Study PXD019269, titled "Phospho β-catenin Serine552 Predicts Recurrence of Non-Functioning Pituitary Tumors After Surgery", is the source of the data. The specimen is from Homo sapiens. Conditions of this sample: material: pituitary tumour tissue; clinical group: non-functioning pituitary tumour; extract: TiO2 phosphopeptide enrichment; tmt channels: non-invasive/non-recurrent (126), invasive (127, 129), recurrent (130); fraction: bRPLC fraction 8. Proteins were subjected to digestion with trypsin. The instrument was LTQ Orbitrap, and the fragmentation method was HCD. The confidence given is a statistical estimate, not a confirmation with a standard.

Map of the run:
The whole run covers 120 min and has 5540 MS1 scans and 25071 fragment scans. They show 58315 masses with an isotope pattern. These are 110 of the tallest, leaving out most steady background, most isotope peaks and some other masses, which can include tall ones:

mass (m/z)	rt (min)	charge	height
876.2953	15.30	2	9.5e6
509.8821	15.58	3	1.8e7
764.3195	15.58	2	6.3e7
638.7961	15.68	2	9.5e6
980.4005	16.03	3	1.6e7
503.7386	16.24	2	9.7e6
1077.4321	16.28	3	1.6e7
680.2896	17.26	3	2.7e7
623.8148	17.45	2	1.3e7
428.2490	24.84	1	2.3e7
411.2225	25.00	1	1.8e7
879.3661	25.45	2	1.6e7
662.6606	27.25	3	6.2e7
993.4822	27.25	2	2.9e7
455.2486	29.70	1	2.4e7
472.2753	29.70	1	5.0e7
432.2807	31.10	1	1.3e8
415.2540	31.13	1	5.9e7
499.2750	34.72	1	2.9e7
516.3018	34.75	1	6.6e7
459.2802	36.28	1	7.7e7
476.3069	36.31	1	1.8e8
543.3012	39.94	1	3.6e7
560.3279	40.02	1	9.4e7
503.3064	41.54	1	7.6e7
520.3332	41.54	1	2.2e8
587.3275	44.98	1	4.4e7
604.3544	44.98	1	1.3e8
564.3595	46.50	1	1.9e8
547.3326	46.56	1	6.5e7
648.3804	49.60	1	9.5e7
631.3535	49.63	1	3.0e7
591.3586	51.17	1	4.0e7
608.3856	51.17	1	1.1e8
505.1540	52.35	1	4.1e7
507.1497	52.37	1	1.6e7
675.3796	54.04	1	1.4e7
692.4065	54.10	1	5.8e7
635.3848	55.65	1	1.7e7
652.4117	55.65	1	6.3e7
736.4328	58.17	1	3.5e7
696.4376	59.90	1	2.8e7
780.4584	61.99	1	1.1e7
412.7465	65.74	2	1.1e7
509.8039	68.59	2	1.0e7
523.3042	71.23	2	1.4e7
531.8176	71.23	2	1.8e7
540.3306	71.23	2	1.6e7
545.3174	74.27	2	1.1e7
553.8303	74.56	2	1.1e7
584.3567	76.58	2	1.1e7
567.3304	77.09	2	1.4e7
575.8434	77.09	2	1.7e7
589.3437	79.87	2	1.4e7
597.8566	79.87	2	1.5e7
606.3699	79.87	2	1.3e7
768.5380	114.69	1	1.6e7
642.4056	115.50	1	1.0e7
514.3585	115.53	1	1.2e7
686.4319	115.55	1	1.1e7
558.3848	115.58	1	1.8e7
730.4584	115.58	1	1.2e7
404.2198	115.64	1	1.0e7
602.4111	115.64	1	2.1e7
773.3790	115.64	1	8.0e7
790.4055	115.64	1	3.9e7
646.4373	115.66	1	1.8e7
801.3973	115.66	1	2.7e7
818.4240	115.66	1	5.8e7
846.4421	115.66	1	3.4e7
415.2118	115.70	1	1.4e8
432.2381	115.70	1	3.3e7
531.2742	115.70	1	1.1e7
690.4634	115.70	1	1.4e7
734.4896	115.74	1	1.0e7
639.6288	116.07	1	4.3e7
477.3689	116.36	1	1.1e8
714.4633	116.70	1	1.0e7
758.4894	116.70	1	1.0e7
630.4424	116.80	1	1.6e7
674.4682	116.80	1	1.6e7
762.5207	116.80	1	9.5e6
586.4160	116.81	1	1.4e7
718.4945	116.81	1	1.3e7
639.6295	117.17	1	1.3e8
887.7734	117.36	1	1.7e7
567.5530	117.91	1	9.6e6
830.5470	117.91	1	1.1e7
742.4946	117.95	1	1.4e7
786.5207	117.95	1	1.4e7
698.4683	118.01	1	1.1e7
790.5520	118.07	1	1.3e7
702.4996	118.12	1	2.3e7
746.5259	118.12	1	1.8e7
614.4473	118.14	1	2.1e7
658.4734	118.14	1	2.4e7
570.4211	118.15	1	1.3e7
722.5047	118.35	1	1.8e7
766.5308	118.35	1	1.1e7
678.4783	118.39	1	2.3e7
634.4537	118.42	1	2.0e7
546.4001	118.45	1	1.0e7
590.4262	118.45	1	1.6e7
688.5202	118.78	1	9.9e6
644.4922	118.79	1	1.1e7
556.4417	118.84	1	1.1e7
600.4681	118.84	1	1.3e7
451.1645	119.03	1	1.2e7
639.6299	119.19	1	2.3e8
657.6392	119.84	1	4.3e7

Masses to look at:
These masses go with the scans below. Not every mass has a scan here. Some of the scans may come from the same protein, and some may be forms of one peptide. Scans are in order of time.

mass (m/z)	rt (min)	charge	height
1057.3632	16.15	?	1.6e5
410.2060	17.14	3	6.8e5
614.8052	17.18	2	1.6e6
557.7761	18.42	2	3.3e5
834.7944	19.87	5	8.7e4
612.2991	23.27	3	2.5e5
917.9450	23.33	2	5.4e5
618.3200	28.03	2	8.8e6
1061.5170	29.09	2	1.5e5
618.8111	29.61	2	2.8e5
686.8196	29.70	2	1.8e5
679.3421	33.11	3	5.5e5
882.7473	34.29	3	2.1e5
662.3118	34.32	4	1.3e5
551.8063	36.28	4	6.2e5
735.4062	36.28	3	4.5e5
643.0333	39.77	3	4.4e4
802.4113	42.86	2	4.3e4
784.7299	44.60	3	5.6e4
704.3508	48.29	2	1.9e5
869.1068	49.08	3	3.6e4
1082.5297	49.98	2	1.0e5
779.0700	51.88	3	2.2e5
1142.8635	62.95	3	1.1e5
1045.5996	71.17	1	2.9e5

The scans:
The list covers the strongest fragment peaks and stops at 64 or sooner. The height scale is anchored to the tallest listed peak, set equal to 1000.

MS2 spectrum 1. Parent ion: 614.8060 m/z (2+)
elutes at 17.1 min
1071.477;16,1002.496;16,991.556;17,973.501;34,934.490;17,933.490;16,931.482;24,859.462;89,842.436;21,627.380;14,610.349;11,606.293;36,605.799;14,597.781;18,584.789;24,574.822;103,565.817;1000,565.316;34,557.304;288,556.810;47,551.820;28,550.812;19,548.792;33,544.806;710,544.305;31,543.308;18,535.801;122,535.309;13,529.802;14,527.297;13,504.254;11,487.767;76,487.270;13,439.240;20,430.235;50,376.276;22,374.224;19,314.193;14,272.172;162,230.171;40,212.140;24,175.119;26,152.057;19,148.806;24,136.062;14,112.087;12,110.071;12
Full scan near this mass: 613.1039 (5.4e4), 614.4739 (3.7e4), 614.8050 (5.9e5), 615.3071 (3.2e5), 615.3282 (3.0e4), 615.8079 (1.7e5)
Proposed peptide: [TMT6plex]-GSPRYS[Phospho]PR
How sure: 98%
Source protein: Serine/arginine-rich splicing factor 1 (SRSF1, Q07955)
Fragment annotation: 565.82 (parent-H3PO4^2) | 272.17 (y2) | 859.46 (b6-H3PO4) | 430.24 (b6-H3PO4^2) | 230.17 (cleaved tag) | 606.29 (parent-NH3^2) | 175.12 (y1) | 374.22 (b2) | 605.80 (parent-H2O^2) | 314.19 (b4^2) | 627.38 (b4) | 112.09 (R-NH3 immonium) | 504.25 (y4-H3PO4) | 610.35 (b4-NH3)

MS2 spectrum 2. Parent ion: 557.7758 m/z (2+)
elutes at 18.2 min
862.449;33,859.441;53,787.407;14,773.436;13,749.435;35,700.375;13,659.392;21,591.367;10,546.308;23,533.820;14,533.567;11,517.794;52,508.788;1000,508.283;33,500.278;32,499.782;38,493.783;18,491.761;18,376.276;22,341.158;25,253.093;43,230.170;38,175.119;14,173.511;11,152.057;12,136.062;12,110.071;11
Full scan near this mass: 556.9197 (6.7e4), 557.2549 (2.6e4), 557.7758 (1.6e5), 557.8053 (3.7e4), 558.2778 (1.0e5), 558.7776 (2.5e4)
Proposed peptide: [TMT6plex]-SAASLNS[Phospho]R
How sure: 99%
Source protein: Serine protease 1 (PRSS1, P00760, Bos taurus), a common contaminant
Fragment annotation: 508.79 (parent-H3PO4^2) | 230.17 (cleaved tag) | 546.31 (b4) | 659.39 (b5) | 175.12 (y1) | 700.38 (y7-H3PO4) | 773.44 (b6)

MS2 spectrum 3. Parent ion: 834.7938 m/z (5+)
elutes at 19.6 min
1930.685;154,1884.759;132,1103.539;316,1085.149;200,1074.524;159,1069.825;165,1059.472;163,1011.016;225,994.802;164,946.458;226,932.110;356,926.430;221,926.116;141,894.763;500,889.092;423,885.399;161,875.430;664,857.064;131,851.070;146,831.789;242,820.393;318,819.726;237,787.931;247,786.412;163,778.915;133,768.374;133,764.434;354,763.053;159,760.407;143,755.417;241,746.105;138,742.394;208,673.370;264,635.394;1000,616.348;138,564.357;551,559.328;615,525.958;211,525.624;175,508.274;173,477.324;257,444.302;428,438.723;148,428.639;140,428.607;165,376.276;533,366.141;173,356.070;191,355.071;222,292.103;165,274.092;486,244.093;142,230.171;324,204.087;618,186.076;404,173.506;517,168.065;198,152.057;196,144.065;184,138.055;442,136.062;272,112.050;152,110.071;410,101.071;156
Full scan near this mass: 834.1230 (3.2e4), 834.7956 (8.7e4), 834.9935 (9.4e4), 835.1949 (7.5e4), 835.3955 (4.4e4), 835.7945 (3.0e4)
Proposed peptide: [TMT6plex]-TLN[Deamidated]GGSDAQDGNQPQHNGESNEDSK[TMT6plex]DNHEASTK[TMT6plex]
How sure: 98%
Source protein: PC4 and SFRS1-interacting protein (PSIP1, O75475)
Fragment annotation: 635.39 (y4) | 875.43 (b7) | 559.33 (b3) | 564.36 (y3) | 376.28 (y1) | 894.76 (y20^3) | 444.30 (b2) | 110.07 (H immonium) | 764.43 (y5) | 230.17 (cleaved tag) | 1103.54 (y16^2) | 673.37 (b5) | 477.32 (y2) | 787.93 (y10^2) | 819.73 (y18^3) | 946.46 (b8) | 525.96 (y10^3+i) | 742.39 (b6-H2O) | 525.62 (y10^3) | 508.27 (y7^2) | 1074.52 (b9) | 101.07 (Q immonium) | 760.41 (b6) | 244.09 (internal QD) | 616.35 (b4) | 778.92 (y10-H2O^2)

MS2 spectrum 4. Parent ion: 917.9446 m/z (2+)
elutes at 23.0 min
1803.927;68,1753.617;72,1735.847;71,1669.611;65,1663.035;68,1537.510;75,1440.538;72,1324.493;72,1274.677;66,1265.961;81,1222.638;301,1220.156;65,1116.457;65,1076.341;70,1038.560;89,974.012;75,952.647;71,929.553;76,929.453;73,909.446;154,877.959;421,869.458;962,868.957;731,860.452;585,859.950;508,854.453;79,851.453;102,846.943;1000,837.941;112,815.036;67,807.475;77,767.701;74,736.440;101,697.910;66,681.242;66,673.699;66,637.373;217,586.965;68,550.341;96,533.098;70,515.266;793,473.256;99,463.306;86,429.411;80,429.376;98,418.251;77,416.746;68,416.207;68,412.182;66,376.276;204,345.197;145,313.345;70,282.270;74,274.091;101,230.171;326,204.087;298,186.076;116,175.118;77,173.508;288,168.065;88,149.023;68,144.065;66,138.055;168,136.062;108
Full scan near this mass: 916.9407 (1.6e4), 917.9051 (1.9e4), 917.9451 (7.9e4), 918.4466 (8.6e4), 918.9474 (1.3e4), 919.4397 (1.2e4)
Proposed peptide: [TMT6plex]-DTS[Phospho]PSSGSAVSSSK[TMT6plex]
How sure: 95%
Source protein: Periphilin-1 (PPHLN1, Q8NEY8)
Fragment annotation: 869.46 (parent-H3PO4^2+i) | 515.27 (b3-H3PO4) | 868.96 (parent-H3PO4^2) | 230.17 (cleaved tag) | 1222.64 (y11) | 637.37 (y4) | 376.28 (y1) | 345.20 (b1) | 736.44 (y5) | 550.34 (y3) | 1038.56 (y9) | 463.31 (y2) | 807.48 (y6) | 418.25 (a2)

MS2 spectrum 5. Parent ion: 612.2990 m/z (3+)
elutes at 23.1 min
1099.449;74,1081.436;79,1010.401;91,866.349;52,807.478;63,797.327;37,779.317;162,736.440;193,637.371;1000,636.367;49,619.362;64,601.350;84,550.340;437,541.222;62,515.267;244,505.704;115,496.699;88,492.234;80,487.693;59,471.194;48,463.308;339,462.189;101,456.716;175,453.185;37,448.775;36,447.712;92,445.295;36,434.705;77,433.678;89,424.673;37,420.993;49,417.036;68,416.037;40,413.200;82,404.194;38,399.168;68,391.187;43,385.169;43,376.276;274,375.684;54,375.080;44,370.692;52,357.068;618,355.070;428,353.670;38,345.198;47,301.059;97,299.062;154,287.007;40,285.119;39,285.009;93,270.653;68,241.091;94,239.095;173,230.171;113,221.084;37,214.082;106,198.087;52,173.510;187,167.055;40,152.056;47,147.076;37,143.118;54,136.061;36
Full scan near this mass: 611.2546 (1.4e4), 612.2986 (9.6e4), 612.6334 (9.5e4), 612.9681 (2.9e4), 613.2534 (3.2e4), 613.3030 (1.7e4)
Same neutral mass as scan 4, in a different charge state and at about the same time. Recurring here: that scan's b1, y1, y2, y3, y4, y5 and y6.
Proposed peptide: [TMT6plex]-DTS[Phospho]PSSGSAVSSSK[TMT6plex]
How sure: 90%
Alternative assignments: [TMT6plex]-DT[Phospho]SPSSGSAVSSSK[TMT6plex] (5%)
Same sequence; the site is what is uncertain.
Source protein: Periphilin-1 (PPHLN1, Q8NEY8)
Fragment annotation, taking the likeliest candidate: 637.37 (y4) | 550.34 (y3) | 463.31 (y2) | 376.28 (y1) | 515.27 (b3-H3PO4) | 736.44 (y5) | 779.32 (b5-H2O) | 230.17 (cleaved tag) | 1010.40 (b8-H2O) | 1081.44 (b9-H2O) | 1099.45 (b9) | 619.36 (y4-H2O) | 807.48 (y6) | 866.35 (b6-H2O) | 345.20 (b1) | 797.33 (b5) | 445.30 (y2-H2O)

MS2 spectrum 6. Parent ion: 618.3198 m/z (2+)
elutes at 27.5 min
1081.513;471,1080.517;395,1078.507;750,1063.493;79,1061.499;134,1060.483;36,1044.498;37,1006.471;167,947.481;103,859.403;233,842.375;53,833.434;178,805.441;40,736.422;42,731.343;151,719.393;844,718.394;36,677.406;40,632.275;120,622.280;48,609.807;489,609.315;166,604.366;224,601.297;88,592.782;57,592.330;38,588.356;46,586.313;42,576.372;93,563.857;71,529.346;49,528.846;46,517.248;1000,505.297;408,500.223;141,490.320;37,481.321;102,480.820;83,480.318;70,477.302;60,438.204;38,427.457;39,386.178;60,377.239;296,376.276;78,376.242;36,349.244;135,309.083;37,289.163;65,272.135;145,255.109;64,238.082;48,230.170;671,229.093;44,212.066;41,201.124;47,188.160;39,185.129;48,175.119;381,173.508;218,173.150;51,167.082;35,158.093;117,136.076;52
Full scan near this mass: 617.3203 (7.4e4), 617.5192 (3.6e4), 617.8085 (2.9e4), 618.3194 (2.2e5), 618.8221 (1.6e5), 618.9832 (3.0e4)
Proposed peptide: [TMT6plex]-FQVDNNNR
How sure: 99%
Source protein: Alpha-2-macroglobulin (A2M, P01023)
Fragment annotation: 517.25 (y4) | 719.39 (b4) | 230.17 (cleaved tag) | 609.81 (parent-NH3^2) | 505.30 (b2) | 175.12 (y1) | 377.24 (b1) | 859.40 (y7) | 604.37 (b3) | 833.43 (b5) | 609.32 (parent-H2O^2) | 731.34 (y6) | 272.14 (y2-NH3) | 500.22 (y4-NH3) | 349.24 (a1) | 632.28 (y5) | 158.09 (y1-NH3) | 947.48 (b6) | 576.37 (a3) | 289.16 (y2) | 386.18 (y3-NH3) | 477.30 (a2) | 842.38 (y7-NH3) | 229.09 (internal NN) | 805.44 (a5) | 1044.50 (b7-NH3)

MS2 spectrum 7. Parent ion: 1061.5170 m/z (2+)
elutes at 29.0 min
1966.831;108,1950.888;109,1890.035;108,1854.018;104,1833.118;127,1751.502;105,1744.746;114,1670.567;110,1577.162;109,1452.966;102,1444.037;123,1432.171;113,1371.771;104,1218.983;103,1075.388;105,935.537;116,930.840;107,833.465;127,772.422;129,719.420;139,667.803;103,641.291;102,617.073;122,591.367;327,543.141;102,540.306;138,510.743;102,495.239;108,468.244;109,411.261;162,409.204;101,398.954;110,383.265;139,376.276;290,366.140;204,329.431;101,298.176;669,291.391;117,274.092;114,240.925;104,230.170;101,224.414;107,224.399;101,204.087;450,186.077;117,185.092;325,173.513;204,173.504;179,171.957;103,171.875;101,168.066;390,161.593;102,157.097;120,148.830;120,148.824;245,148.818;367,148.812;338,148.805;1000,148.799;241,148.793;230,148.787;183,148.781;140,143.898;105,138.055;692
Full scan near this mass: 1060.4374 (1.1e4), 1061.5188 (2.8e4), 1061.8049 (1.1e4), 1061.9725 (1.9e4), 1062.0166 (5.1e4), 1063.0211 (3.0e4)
Proposed peptide: SPLIESTANM[Oxidation]DNNQSQK[TMT6plex]
How sure: 99%
Source protein: Protein phosphatase 1 regulatory subunit 12A (PPP1R12A, O14974)
Fragment annotation: 298.18 (b3) | 591.37 (y3) | 185.09 (b2) | 376.28 (y1) | 411.26 (b4) | 719.42 (y4) | 383.27 (a4) | 540.31 (b5) | 833.47 (y5) | 157.10 (a2) | 230.17 (cleaved tag)

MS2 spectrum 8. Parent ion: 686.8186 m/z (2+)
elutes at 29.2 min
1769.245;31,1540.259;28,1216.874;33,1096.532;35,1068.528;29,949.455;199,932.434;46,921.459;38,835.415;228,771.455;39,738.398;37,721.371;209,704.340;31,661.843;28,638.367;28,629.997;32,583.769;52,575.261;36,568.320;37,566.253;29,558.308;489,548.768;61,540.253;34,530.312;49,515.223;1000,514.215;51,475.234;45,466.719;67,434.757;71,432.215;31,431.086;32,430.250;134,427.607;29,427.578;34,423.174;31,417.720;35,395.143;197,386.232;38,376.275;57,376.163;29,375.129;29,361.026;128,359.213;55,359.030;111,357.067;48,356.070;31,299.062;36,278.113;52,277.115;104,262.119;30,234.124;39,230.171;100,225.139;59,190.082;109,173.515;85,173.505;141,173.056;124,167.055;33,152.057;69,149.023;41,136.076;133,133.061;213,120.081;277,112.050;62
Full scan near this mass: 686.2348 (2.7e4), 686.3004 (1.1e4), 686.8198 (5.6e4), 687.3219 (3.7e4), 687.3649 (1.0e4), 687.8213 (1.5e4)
Proposed peptide: [TMT6plex]-EAQYNNFSGN
How sure: 99%
Source protein: Secretory carrier-associated membrane protein 4 (SCAMP4, Q969E2)
Fragment annotation: 558.31 (b3) | 120.08 (F immonium) | 835.42 (b5) | 133.06 (y1) | 721.37 (b4) | 949.46 (b6) | 430.25 (b2) | 136.08 (Y immonium) | 173.06 (y2-NH3) | 190.08 (y2) | 277.12 (y3) | 230.17 (cleaved tag) | 359.21 (b1) | 278.11 (internal YN) | 530.31 (a3) | 932.43 (b6-NH3) | 234.12 (internal NF-CO) | 921.46 (a6) | 1096.53 (b7) | 704.34 (b4-NH3) | 262.12 (internal NF) | 376.16 (internal NNF) | 1068.53 (a7)

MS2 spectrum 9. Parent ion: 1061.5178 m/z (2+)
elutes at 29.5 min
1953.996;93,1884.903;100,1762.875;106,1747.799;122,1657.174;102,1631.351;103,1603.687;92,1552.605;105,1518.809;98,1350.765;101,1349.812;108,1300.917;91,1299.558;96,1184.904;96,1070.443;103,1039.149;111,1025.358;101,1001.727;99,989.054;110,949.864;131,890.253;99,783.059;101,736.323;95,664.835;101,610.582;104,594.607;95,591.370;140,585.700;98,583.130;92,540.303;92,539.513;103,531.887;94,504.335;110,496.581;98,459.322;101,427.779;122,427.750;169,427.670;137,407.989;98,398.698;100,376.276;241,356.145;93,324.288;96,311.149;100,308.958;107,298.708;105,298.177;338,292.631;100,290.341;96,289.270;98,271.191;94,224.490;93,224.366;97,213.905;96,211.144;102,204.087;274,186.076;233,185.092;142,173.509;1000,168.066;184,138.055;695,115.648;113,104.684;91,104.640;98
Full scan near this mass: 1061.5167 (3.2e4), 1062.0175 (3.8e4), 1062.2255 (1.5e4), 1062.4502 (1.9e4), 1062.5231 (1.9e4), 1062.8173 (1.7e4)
Same precursor as scan 7. The peaks in common include scan 7's b2, b3, b5, y1 and y3.
Proposed peptide: SPLIESTANM[Oxidation]DNNQSQK[TMT6plex]
How sure: 85%
Source protein: Protein phosphatase 1 regulatory subunit 12A (PPP1R12A, O14974)
Fragment annotation: 298.18 (b3) | 376.28 (y1) | 185.09 (b2) | 591.37 (y3) | 504.34 (y2) | 540.30 (b5)

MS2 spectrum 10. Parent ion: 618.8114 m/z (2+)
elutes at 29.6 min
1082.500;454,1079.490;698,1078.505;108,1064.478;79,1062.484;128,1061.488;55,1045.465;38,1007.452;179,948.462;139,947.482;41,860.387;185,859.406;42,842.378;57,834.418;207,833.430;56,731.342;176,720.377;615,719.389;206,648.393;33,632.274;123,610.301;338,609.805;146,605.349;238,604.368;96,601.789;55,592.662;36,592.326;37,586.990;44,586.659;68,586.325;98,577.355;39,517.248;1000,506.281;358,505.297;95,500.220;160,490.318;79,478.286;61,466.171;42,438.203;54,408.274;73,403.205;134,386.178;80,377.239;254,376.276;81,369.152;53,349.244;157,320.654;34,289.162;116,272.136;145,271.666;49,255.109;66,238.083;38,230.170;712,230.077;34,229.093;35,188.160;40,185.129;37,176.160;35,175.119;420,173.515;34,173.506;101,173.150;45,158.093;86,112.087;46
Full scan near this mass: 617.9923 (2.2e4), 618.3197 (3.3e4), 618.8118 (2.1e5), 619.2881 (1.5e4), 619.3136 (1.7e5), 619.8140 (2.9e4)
Relative to scan 6, this peptide measures about 0.98 Da heavier. Shared peaks include scan 6's b1, y1, y2, y4, y5 and y6. Moved by the same mass: scan 6's b2 to 506.28, b3 to 605.35, b4 to 720.38, b5 to 834.42, b6 to 948.46.
Proposed peptide: [TMT6plex]-FQ[Deamidated]VDNNNR
How sure: 99%
Source protein: Alpha-2-macroglobulin (A2M, P01023)
Fragment annotation: 517.25 (y4) | 230.17 (cleaved tag) | 720.38 (b4) | 175.12 (y1) | 506.28 (b2) | 610.30 (parent-NH3^2) | 377.24 (b1) | 605.35 (b3) | 834.42 (b5) | 860.39 (y7) | 731.34 (y6) | 500.22 (y4-NH3) | 349.24 (a1) | 609.81 (parent-H2O^2) | 272.14 (y2-NH3) | 948.46 (b6) | 403.21 (y3) | 632.27 (y5) | 289.16 (y2) | 158.09 (y1-NH3) | 386.18 (y3-NH3) | 478.29 (a2) | 842.38 (y7-H2O) | 112.09 (R-NH3 immonium) | 577.36 (a3) | 229.09 (internal NN) | 230.08 (internal DN)

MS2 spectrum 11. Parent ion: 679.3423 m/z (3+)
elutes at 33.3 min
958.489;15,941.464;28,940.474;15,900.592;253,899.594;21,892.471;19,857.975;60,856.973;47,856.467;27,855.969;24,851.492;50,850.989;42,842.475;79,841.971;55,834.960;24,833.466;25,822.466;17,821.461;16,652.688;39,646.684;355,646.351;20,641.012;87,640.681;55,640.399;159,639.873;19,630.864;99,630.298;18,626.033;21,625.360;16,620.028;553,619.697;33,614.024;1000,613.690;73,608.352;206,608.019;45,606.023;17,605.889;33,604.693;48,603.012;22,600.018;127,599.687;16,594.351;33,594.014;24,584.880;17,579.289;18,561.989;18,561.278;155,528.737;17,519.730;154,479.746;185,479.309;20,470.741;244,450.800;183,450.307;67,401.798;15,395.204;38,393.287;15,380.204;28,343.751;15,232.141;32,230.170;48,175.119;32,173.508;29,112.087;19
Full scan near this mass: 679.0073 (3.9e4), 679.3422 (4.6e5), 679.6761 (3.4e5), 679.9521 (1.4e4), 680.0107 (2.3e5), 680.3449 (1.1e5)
Proposed peptide: [TMT6plex]-VK[TMT6plex]VDGPRS[Phospho]PS[Phospho]YGR
How sure: 99%
Source protein: Serine/arginine-rich splicing factor 1 (SRSF1, Q07955)
Fragment annotation: 646.68 (parent-H3PO4^3) | 900.59 (b4) | 450.80 (b4^2) | 640.40 (b8-H3PO4^2) | 561.28 (y5-H3PO4) | 519.73 (y9-H3PO4^2) | 230.17 (cleaved tag) | 395.20 (y3) | 605.89 (b7^2) | 232.14 (y2) | 175.12 (y1) | 479.31 (b5^2) | 112.09 (R-NH3 immonium) | 393.29 (b3^2) | 343.75 (b2^2)

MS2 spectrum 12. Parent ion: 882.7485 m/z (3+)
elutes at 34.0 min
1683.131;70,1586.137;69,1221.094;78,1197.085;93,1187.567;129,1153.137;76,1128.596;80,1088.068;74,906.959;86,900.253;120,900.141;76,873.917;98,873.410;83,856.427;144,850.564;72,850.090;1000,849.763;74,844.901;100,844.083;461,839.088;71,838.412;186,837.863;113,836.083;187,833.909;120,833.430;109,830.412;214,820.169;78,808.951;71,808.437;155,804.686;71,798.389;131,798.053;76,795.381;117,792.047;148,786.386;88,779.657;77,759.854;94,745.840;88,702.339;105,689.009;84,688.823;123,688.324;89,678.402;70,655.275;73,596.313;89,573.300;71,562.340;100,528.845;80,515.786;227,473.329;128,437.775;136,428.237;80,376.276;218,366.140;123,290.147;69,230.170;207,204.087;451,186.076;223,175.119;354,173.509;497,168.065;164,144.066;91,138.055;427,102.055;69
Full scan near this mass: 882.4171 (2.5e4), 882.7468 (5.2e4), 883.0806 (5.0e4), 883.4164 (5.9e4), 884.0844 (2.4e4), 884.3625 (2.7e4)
Proposed peptide: [TMT6plex]-TAK[TMT6plex]DS[Phospho]DDDDDVAVTVDRDR
How sure: 90%
Source protein: Syntaxin-1A (STX1A, Q16623)
Fragment annotation: 850.09 (parent-H3PO4^3) | 175.12 (y1) | 515.79 (y9^2) | 230.17 (cleaved tag) | 437.78 (b4^2) | 1187.57 (b18-H3PO4^2) | 688.82 (y12^2+i) | 837.86 (y15-H3PO4^2) | 702.34 (b9-H3PO4^2) | 844.90 (b12-H3PO4^2) | 759.85 (b10-H3PO4^2) | 688.32 (y12^2) | 745.84 (y13^2) | 428.24 (y3-H2O) | 573.30 (y10^2) | 290.15 (y2)

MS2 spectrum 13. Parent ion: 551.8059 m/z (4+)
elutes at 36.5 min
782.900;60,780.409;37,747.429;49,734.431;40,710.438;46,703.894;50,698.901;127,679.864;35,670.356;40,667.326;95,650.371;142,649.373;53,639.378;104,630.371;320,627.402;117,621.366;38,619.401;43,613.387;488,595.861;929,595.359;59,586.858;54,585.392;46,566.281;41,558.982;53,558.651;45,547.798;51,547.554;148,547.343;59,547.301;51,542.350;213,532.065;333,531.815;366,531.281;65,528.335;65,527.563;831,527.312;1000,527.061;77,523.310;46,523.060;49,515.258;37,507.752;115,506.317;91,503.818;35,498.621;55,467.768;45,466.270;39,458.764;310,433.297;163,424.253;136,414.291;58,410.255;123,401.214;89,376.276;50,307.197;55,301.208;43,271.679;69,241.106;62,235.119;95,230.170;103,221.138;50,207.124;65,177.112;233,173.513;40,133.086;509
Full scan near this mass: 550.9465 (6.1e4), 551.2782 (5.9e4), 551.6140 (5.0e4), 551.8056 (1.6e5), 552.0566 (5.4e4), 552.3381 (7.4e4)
Proposed peptide: [TMT6plex]-ALQAPHS[Phospho]PSK[TMT6plex]TDGK[TMT6plex]
How sure: 99%
Source protein: Pre-B-cell leukemia transcription factor-interacting protein 1 (PBXIP1, Q96AQ6)
Fragment annotation: 527.31 (parent-H3PO4^4) | 595.86 (y7^2) | 527.56 (parent-H3PO4^4+i) | 613.39 (b4) | 630.37 (y8-H3PO4^2) | 458.76 (b7-H3PO4^2) | 542.35 (b3) | 433.30 (y2) | 547.55 (parent-NH3^4) | 424.25 (b6^2) | 698.90 (y9-H3PO4^2) | 507.75 (b7^2) | 230.17 (cleaved tag) | 235.12 (internal PH) | 207.12 (internal PH-CO) | 531.28 (y10^3) | 414.29 (b2) | 586.86 (y7-H2O^2) | 649.37 (y4) | 547.30 (parent-H2O^4) | 376.28 (y1) | 747.43 (y10-H3PO4^2) | 710.44 (b5) | 585.39 (a4) | 301.21 (b1) | 670.36 (y8-H2O^2) | 503.82 (y5^2)

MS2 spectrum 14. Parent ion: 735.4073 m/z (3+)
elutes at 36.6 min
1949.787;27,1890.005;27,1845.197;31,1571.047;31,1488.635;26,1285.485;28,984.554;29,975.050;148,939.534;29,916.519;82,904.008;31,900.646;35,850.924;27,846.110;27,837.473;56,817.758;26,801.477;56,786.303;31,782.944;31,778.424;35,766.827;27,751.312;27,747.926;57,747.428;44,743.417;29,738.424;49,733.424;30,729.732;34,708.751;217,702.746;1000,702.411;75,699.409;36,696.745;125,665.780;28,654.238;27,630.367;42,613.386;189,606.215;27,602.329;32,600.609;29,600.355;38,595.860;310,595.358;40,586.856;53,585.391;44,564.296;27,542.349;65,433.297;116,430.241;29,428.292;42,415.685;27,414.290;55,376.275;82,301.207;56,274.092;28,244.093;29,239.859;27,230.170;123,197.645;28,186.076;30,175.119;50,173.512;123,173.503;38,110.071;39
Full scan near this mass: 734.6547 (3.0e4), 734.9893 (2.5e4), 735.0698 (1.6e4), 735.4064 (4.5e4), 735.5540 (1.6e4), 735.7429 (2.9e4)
The same neutral mass as scan 13, in a different charge state and at about the same time. Shared peaks include scan 13's b1, b2, b3, b4, y1, y2 and y7^2.
Proposed peptide: [TMT6plex]-ALQAPHS[Phospho]PSK[TMT6plex]TDGK[TMT6plex]
How sure: 95%
Source protein: Pre-B-cell leukemia transcription factor-interacting protein 1 (PBXIP1, Q96AQ6)
Fragment annotation: 702.75 (parent-H3PO4^3) | 595.86 (y7^2) | 613.39 (b4) | 230.17 (cleaved tag) | 433.30 (y2) | 916.52 (b7-H3PO4) | 376.28 (y1) | 542.35 (b3) | 747.93 (y10-H3PO4^2+i) | 301.21 (b1) | 837.47 (b12-H3PO4^2) | 414.29 (b2) | 586.86 (y7-H2O^2) | 585.39 (a4) | 747.43 (y10-H3PO4^2) | 630.37 (y8-H3PO4^2) | 110.07 (H immonium) | 778.42 (b10^2) | 729.73 (parent-NH3^3) | 782.94 (y11-H3PO4^2)

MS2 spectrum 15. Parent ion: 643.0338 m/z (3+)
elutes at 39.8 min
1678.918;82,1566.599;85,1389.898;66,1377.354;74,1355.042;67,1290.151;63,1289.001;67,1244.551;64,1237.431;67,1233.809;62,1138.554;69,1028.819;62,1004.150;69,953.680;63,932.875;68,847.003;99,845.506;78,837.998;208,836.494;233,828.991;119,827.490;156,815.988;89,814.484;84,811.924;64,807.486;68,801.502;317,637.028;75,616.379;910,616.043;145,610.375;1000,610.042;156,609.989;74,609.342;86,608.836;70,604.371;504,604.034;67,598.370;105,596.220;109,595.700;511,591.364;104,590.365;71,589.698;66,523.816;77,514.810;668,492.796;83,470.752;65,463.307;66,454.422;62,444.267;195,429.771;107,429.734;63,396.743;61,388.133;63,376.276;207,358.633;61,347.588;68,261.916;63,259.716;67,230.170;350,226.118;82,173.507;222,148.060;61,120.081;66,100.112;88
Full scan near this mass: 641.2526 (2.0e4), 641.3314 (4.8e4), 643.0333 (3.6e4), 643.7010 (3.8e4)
Proposed peptide: [TMT6plex]-VDGK[TMT6plex]TS[Phospho]PIQSK[TMT6plex]
How sure: 90%
Alternative assignments: [TMT6plex]-VDGK[TMT6plex]T[Phospho]SPIQSK[TMT6plex] (5%)
Same sequence; the site is what is uncertain.
Source protein: Growth arrest-specific protein 2 (GAS2, O43903)
Fragment annotation, taking the likeliest candidate: 610.38 (parent-H3PO4^3) | 514.81 (b6-H3PO4^2) | 230.17 (cleaved tag) | 801.50 (y5) | 376.28 (y1) | 444.27 (b2) | 429.77 (b4^2) | 591.36 (y3) | 637.03 (parent-H2O^3) | 463.31 (y2)

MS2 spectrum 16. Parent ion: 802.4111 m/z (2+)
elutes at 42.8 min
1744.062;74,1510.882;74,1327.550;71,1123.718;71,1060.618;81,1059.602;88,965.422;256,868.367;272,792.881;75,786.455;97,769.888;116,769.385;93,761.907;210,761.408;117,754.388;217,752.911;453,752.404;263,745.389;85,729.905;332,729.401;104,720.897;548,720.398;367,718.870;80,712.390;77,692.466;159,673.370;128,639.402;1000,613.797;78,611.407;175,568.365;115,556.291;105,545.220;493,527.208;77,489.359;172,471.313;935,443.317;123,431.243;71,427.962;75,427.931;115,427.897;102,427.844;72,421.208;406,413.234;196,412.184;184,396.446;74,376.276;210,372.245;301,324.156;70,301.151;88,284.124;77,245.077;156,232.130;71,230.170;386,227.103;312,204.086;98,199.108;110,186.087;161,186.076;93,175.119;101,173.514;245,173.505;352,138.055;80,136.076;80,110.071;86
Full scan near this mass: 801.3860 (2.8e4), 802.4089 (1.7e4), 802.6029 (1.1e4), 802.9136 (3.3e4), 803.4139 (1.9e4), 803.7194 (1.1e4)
Proposed peptide: [TMT6plex]-AAVPAPPPEPEGQD
How sure: 85%
Source protein: Biorientation of chromosomes in cell division protein 1 (BOD1, Q96IK1)
Fragment annotation: 639.40 (b5) | 471.31 (b3) | 545.22 (y5) | 421.21 (internal PPPE) | 230.17 (cleaved tag) | 372.25 (b2) | 868.37 (y8) | 965.42 (y9) | 412.18 (internal PEGQ) | 611.41 (a5) | 245.08 (y2-NH3) | 443.32 (a3) | 568.37 (b4) | 1059.60 (b9) | 527.21 (y5-H2O) | 284.12 (internal PEG) | 324.16 (internal PPE)

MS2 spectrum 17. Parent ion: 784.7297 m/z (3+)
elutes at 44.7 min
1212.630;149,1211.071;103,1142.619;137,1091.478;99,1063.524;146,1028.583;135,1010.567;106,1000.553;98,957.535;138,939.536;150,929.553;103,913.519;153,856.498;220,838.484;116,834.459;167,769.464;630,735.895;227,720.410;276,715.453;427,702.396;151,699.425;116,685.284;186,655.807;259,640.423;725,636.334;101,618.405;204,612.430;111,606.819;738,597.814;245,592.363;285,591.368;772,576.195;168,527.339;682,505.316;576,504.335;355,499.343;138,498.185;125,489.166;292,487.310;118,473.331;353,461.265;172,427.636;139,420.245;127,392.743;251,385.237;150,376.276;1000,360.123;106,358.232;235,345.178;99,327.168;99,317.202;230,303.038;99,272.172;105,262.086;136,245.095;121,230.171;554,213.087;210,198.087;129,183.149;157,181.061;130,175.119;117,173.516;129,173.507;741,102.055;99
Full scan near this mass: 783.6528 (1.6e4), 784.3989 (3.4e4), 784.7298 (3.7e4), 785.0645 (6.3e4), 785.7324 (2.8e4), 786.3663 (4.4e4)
Against scan 9, this peptide measures about 230.15 Da heavier. Recurring here: scan 9's y1, y2 and y3.
Proposed peptide: [TMT6plex]-SPLIESTANM[Oxidation]DNNQ[Deamidated]SQK[TMT6plex]
How sure: 85%
Alternative assignments: [TMT6plex]-SPLIESTANM[Oxidation]DNN[Deamidated]QSQK[TMT6plex] (10%)
Same sequence; the site is what is uncertain.
Source protein: Protein phosphatase 1 regulatory subunit 12A (PPP1R12A, O14974)
Fragment annotation, taking the likeliest candidate: 376.28 (y1) | 591.37 (y3) | 640.42 (b4) | 527.34 (b3) | 769.46 (b5) | 230.17 (cleaved tag) | 504.34 (y2) | 720.41 (y4) | 317.20 (b1) | 856.50 (b6) | 834.46 (y5) | 702.40 (y4-H2O) | 939.54 (b7-H2O) | 1063.52 (y7) | 957.54 (b7) | 499.34 (a3) | 1142.62 (b9) | 262.09 (internal NM[Oxidation]) | 1028.58 (b8) | 487.31 (y2-NH3) | 838.48 (b6-H2O) | 612.43 (a4) | 1010.57 (b8-H2O) | 929.55 (a7) | 102.06 (E immonium)

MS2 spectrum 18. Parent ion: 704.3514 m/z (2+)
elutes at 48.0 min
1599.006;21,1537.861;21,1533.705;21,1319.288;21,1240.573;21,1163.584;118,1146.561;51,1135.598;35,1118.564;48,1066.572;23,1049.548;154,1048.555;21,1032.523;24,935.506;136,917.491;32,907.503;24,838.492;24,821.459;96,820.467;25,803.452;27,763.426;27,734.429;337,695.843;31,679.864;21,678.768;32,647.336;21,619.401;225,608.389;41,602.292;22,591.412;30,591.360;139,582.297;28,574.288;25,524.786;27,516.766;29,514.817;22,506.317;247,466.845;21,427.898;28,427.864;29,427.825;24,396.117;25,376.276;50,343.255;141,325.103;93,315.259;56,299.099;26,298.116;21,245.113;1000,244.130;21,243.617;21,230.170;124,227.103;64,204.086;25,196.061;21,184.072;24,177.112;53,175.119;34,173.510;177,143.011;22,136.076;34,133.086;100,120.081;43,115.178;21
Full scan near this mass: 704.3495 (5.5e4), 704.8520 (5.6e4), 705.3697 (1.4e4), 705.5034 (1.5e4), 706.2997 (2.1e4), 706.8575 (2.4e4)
Proposed peptide: [TMT6plex]-IYIDSNNNPE
How sure: 99%
Source protein: Clathrin heavy chain 1 (CLTC, Q00610)
Fragment annotation: 245.11 (y2) | 734.43 (b4) | 506.32 (b2) | 619.40 (b3) | 1049.55 (b7) | 343.26 (b1) | 935.51 (b6) | 230.17 (cleaved tag) | 1163.58 (b8) | 821.46 (b5) | 227.10 (y2-H2O) | 315.26 (a1) | 1146.56 (b8-NH3) | 1135.60 (a8) | 136.08 (Y immonium) | 917.49 (b6-H2O) | 695.84 (parent-NH3^2) | 591.41 (a3) | 803.45 (b5-H2O) | 1032.52 (b7-NH3) | 907.50 (a6)

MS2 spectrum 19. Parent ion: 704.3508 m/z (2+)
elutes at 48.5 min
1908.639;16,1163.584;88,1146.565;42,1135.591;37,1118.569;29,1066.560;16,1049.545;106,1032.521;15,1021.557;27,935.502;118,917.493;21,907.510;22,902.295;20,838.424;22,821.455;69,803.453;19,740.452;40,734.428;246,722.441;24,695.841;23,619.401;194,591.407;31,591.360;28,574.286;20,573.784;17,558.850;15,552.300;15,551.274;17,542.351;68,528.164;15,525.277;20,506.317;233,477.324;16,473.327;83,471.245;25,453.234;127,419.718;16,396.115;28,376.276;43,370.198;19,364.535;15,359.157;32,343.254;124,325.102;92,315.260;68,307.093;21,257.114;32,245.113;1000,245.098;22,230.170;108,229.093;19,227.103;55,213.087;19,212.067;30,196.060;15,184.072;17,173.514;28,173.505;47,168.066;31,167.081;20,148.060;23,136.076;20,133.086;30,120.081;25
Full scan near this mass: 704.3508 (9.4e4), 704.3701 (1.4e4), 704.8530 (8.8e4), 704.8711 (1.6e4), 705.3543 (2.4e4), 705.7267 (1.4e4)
The same precursor as scan 18. Recurring here: scan 18's b2, b3, b4, b5, b6, b7, b8 and y2.
Proposed peptide: [TMT6plex]-IYIDSNNNPE
How sure: 99%
Source protein: Clathrin heavy chain 1 (CLTC, Q00610)
Fragment annotation: 245.11 (y2) | 734.43 (b4) | 506.32 (b2) | 619.40 (b3) | 343.25 (b1) | 935.50 (b6) | 230.17 (cleaved tag) | 1049.55 (b7) | 1163.58 (b8) | 821.46 (b5) | 315.26 (a1) | 227.10 (y2-H2O) | 1146.57 (b8-NH3) | 1135.59 (a8) | 359.16 (y3) | 591.41 (a3) | 695.84 (parent-NH3^2) | 148.06 (y1) | 907.51 (a6) | 917.49 (b6-H2O) | 136.08 (Y immonium) | 229.09 (internal NN) | 803.45 (b5-H2O) | 1032.52 (b7-NH3)

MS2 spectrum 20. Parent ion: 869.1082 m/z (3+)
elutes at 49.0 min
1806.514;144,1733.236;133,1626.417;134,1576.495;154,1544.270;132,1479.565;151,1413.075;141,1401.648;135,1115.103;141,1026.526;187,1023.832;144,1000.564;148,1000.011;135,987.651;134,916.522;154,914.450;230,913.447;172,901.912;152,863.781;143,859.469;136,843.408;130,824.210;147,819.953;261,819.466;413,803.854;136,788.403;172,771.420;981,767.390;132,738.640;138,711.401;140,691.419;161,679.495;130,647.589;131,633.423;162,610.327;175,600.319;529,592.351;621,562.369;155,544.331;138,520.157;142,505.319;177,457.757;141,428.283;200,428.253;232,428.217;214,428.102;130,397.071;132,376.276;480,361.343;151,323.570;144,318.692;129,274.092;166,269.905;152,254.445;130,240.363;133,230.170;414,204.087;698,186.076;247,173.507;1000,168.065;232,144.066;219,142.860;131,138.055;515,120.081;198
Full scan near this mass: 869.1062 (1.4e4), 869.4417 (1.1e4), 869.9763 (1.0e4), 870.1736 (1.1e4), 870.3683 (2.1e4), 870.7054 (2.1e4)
Proposed peptide: [TMT6plex]-GSPEPSEIN[Deamidated]GDNSTGLQVSEK[TMT6plex] isolated at M+1
How sure: 70%
Alternative assignments: [TMT6plex]-GSPEPSEINGDN[Deamidated]STGLQVSEK[TMT6plex] isolated at M+1 (20%)
Source protein: Protein prune homolog 2 (PRUNE2, Q8WUY3)
Fragment annotation, taking the likeliest candidate: 592.35 (y3) | 600.32 (b4) | 376.28 (y1) | 230.17 (cleaved tag) | 914.45 (b7+i) | 1026.53 (b8) | 505.32 (y2) | 913.45 (b7) | 691.42 (y4)

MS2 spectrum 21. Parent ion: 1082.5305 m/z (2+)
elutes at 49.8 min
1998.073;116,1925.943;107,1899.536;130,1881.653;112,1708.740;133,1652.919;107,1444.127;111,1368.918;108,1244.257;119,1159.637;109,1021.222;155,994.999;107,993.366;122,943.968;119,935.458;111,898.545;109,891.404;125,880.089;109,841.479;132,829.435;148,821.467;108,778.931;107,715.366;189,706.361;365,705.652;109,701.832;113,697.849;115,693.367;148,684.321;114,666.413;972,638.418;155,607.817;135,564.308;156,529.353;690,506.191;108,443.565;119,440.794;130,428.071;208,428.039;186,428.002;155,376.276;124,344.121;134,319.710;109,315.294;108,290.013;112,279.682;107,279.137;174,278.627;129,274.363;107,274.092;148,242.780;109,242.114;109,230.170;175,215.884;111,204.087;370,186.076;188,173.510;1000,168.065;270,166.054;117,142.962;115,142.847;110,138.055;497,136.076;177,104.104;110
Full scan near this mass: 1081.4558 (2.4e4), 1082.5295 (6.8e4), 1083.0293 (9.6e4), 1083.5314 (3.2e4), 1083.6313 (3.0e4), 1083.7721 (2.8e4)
Proposed peptide: [TMT6plex]-SIVHPSYNSNTLNNDIM[Oxidation]
How sure: 65%
Source protein: Serine protease 1 (PRSS1, P00760, Bos taurus), a common contaminant, if the peptide is right
Fragment annotation: 666.41 (b4) | 529.35 (b3) | 706.36 (b11-H2O^2) | 715.37 (b11^2) | 136.08 (Y immonium) | 230.17 (cleaved tag) | 279.14 (y2) | 564.31 (b8^2) | 638.42 (a4) | 607.82 (b9^2) | 344.12 (internal NND) | 166.05 (y1)

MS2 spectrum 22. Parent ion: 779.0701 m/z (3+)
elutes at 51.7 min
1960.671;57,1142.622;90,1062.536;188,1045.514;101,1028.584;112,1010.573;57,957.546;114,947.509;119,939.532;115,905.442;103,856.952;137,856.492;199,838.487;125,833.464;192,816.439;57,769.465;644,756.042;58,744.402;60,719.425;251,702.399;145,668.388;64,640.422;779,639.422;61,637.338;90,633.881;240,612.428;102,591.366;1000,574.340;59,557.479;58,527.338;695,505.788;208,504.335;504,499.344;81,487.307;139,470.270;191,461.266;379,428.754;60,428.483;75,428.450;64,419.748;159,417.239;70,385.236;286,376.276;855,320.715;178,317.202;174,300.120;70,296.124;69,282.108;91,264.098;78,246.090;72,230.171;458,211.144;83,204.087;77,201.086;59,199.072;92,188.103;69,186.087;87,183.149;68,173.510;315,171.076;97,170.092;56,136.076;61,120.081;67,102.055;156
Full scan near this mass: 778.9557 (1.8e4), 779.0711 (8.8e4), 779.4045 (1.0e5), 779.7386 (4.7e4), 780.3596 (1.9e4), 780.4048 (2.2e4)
Relative to scan 9, the neutral mass is about 213.17 Da heavier. Recurring here: that scan's y1, y2 and y3.
Proposed peptide: [TMT6plex]-SPLIESTANMDNNQSQK[TMT6plex]
How sure: 99%
Source protein: Protein phosphatase 1 regulatory subunit 12A (PPP1R12A, O14974)
Fragment annotation: 591.37 (y3) | 376.28 (y1) | 640.42 (b4) | 527.34 (b3) | 769.47 (b5) | 504.34 (y2) | 230.17 (cleaved tag) | 719.43 (y4) | 856.49 (b6) | 833.46 (y5) | 1062.54 (y7) | 317.20 (b1) | 102.06 (E immonium) | 702.40 (y4-NH3) | 487.31 (y2-NH3) | 838.49 (b6-H2O) | 947.51 (y6) | 939.53 (b7-H2O) | 957.55 (b7) | 1028.58 (b8) | 612.43 (a4) | 1045.51 (y7-NH3) | 1142.62 (b9) | 186.09 (internal AN) | 211.14 (internal PL) | 499.34 (a3) | 246.09 (internal NM) | 417.24 (y5^2) | 183.15 (internal PL-CO) | 574.34 (y3-NH3) | 1010.57 (b8-H2O) | 816.44 (y5-NH3)

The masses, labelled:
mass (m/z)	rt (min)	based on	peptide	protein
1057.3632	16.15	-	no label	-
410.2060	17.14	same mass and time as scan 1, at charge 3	[TMT6plex]-GSPRYS[Phospho]PR	SRSF1
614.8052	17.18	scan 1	[TMT6plex]-GSPRYS[Phospho]PR	SRSF1
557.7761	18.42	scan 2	[TMT6plex]-SAASLNS[Phospho]R	PRSS1 of Bos taurus, a contaminant
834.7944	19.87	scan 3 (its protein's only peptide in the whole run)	[TMT6plex]-TLN[Deamidated]GGSDAQDGNQPQHNGESNEDSK[TMT6plex]DNHEASTK[TMT6plex]	PSIP1 (rests on one peptide)
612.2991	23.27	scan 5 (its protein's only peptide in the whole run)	[TMT6plex]-DTS[Phospho]PSSGSAVSSSK[TMT6plex] (site uncertain)	PPHLN1 (rests on one peptide)
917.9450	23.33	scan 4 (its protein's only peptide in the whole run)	[TMT6plex]-DTS[Phospho]PSSGSAVSSSK[TMT6plex]	PPHLN1 (rests on one peptide)
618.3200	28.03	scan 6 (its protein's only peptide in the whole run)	[TMT6plex]-FQVDNNNR	A2M (rests on one peptide)
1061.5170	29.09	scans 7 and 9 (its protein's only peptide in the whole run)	SPLIESTANM[Oxidation]DNNQSQK[TMT6plex]	PPP1R12A (rests on one peptide)
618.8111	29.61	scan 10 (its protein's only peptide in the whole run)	[TMT6plex]-FQ[Deamidated]VDNNNR	A2M (rests on one peptide)
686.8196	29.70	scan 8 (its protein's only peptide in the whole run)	[TMT6plex]-EAQYNNFSGN	SCAMP4 (rests on one peptide)
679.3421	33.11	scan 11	[TMT6plex]-VK[TMT6plex]VDGPRS[Phospho]PS[Phospho]YGR	SRSF1
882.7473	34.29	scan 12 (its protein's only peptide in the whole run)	[TMT6plex]-TAK[TMT6plex]DS[Phospho]DDDDDVAVTVDRDR	STX1A (rests on one peptide)
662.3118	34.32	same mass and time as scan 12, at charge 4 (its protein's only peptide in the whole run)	[TMT6plex]-TAK[TMT6plex]DS[Phospho]DDDDDVAVTVDRDR	STX1A (rests on one peptide)
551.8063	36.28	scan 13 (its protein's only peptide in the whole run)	[TMT6plex]-ALQAPHS[Phospho]PSK[TMT6plex]TDGK[TMT6plex]	PBXIP1 (rests on one peptide)
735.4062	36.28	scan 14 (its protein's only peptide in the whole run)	[TMT6plex]-ALQAPHS[Phospho]PSK[TMT6plex]TDGK[TMT6plex]	PBXIP1 (rests on one peptide)
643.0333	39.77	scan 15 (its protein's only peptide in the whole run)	[TMT6plex]-VDGK[TMT6plex]TS[Phospho]PIQSK[TMT6plex] (site uncertain)	GAS2 (rests on one peptide)
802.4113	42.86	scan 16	[TMT6plex]-AAVPAPPPEPEGQD	BOD1
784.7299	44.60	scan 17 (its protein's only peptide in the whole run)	[TMT6plex]-SPLIESTANM[Oxidation]DNNQ[Deamidated]SQK[TMT6plex] (site uncertain)	PPP1R12A (rests on one peptide)
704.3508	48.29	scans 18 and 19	[TMT6plex]-IYIDSNNNPE	CLTC
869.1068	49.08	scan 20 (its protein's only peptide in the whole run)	[TMT6plex]-GSPEPSEIN[Deamidated]GDNSTGLQVSEK[TMT6plex] isolated at M+1 (uncertain)	PRUNE2 (rests on one peptide)
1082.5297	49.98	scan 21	[TMT6plex]-SIVHPSYNSNTLNNDIM[Oxidation] (uncertain)	PRSS1 of Bos taurus, a contaminant, if the peptide is right
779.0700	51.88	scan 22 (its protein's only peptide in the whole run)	[TMT6plex]-SPLIESTANMDNNQSQK[TMT6plex]	PPP1R12A (rests on one peptide)
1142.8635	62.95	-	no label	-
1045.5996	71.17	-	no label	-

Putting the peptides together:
- Scans 1 and 11: 2 peptides of Serine/arginine-rich splicing factor 1 (SRSF1, Q07955). These scans cover residues 192-204 and 233-240 of its 248 residues.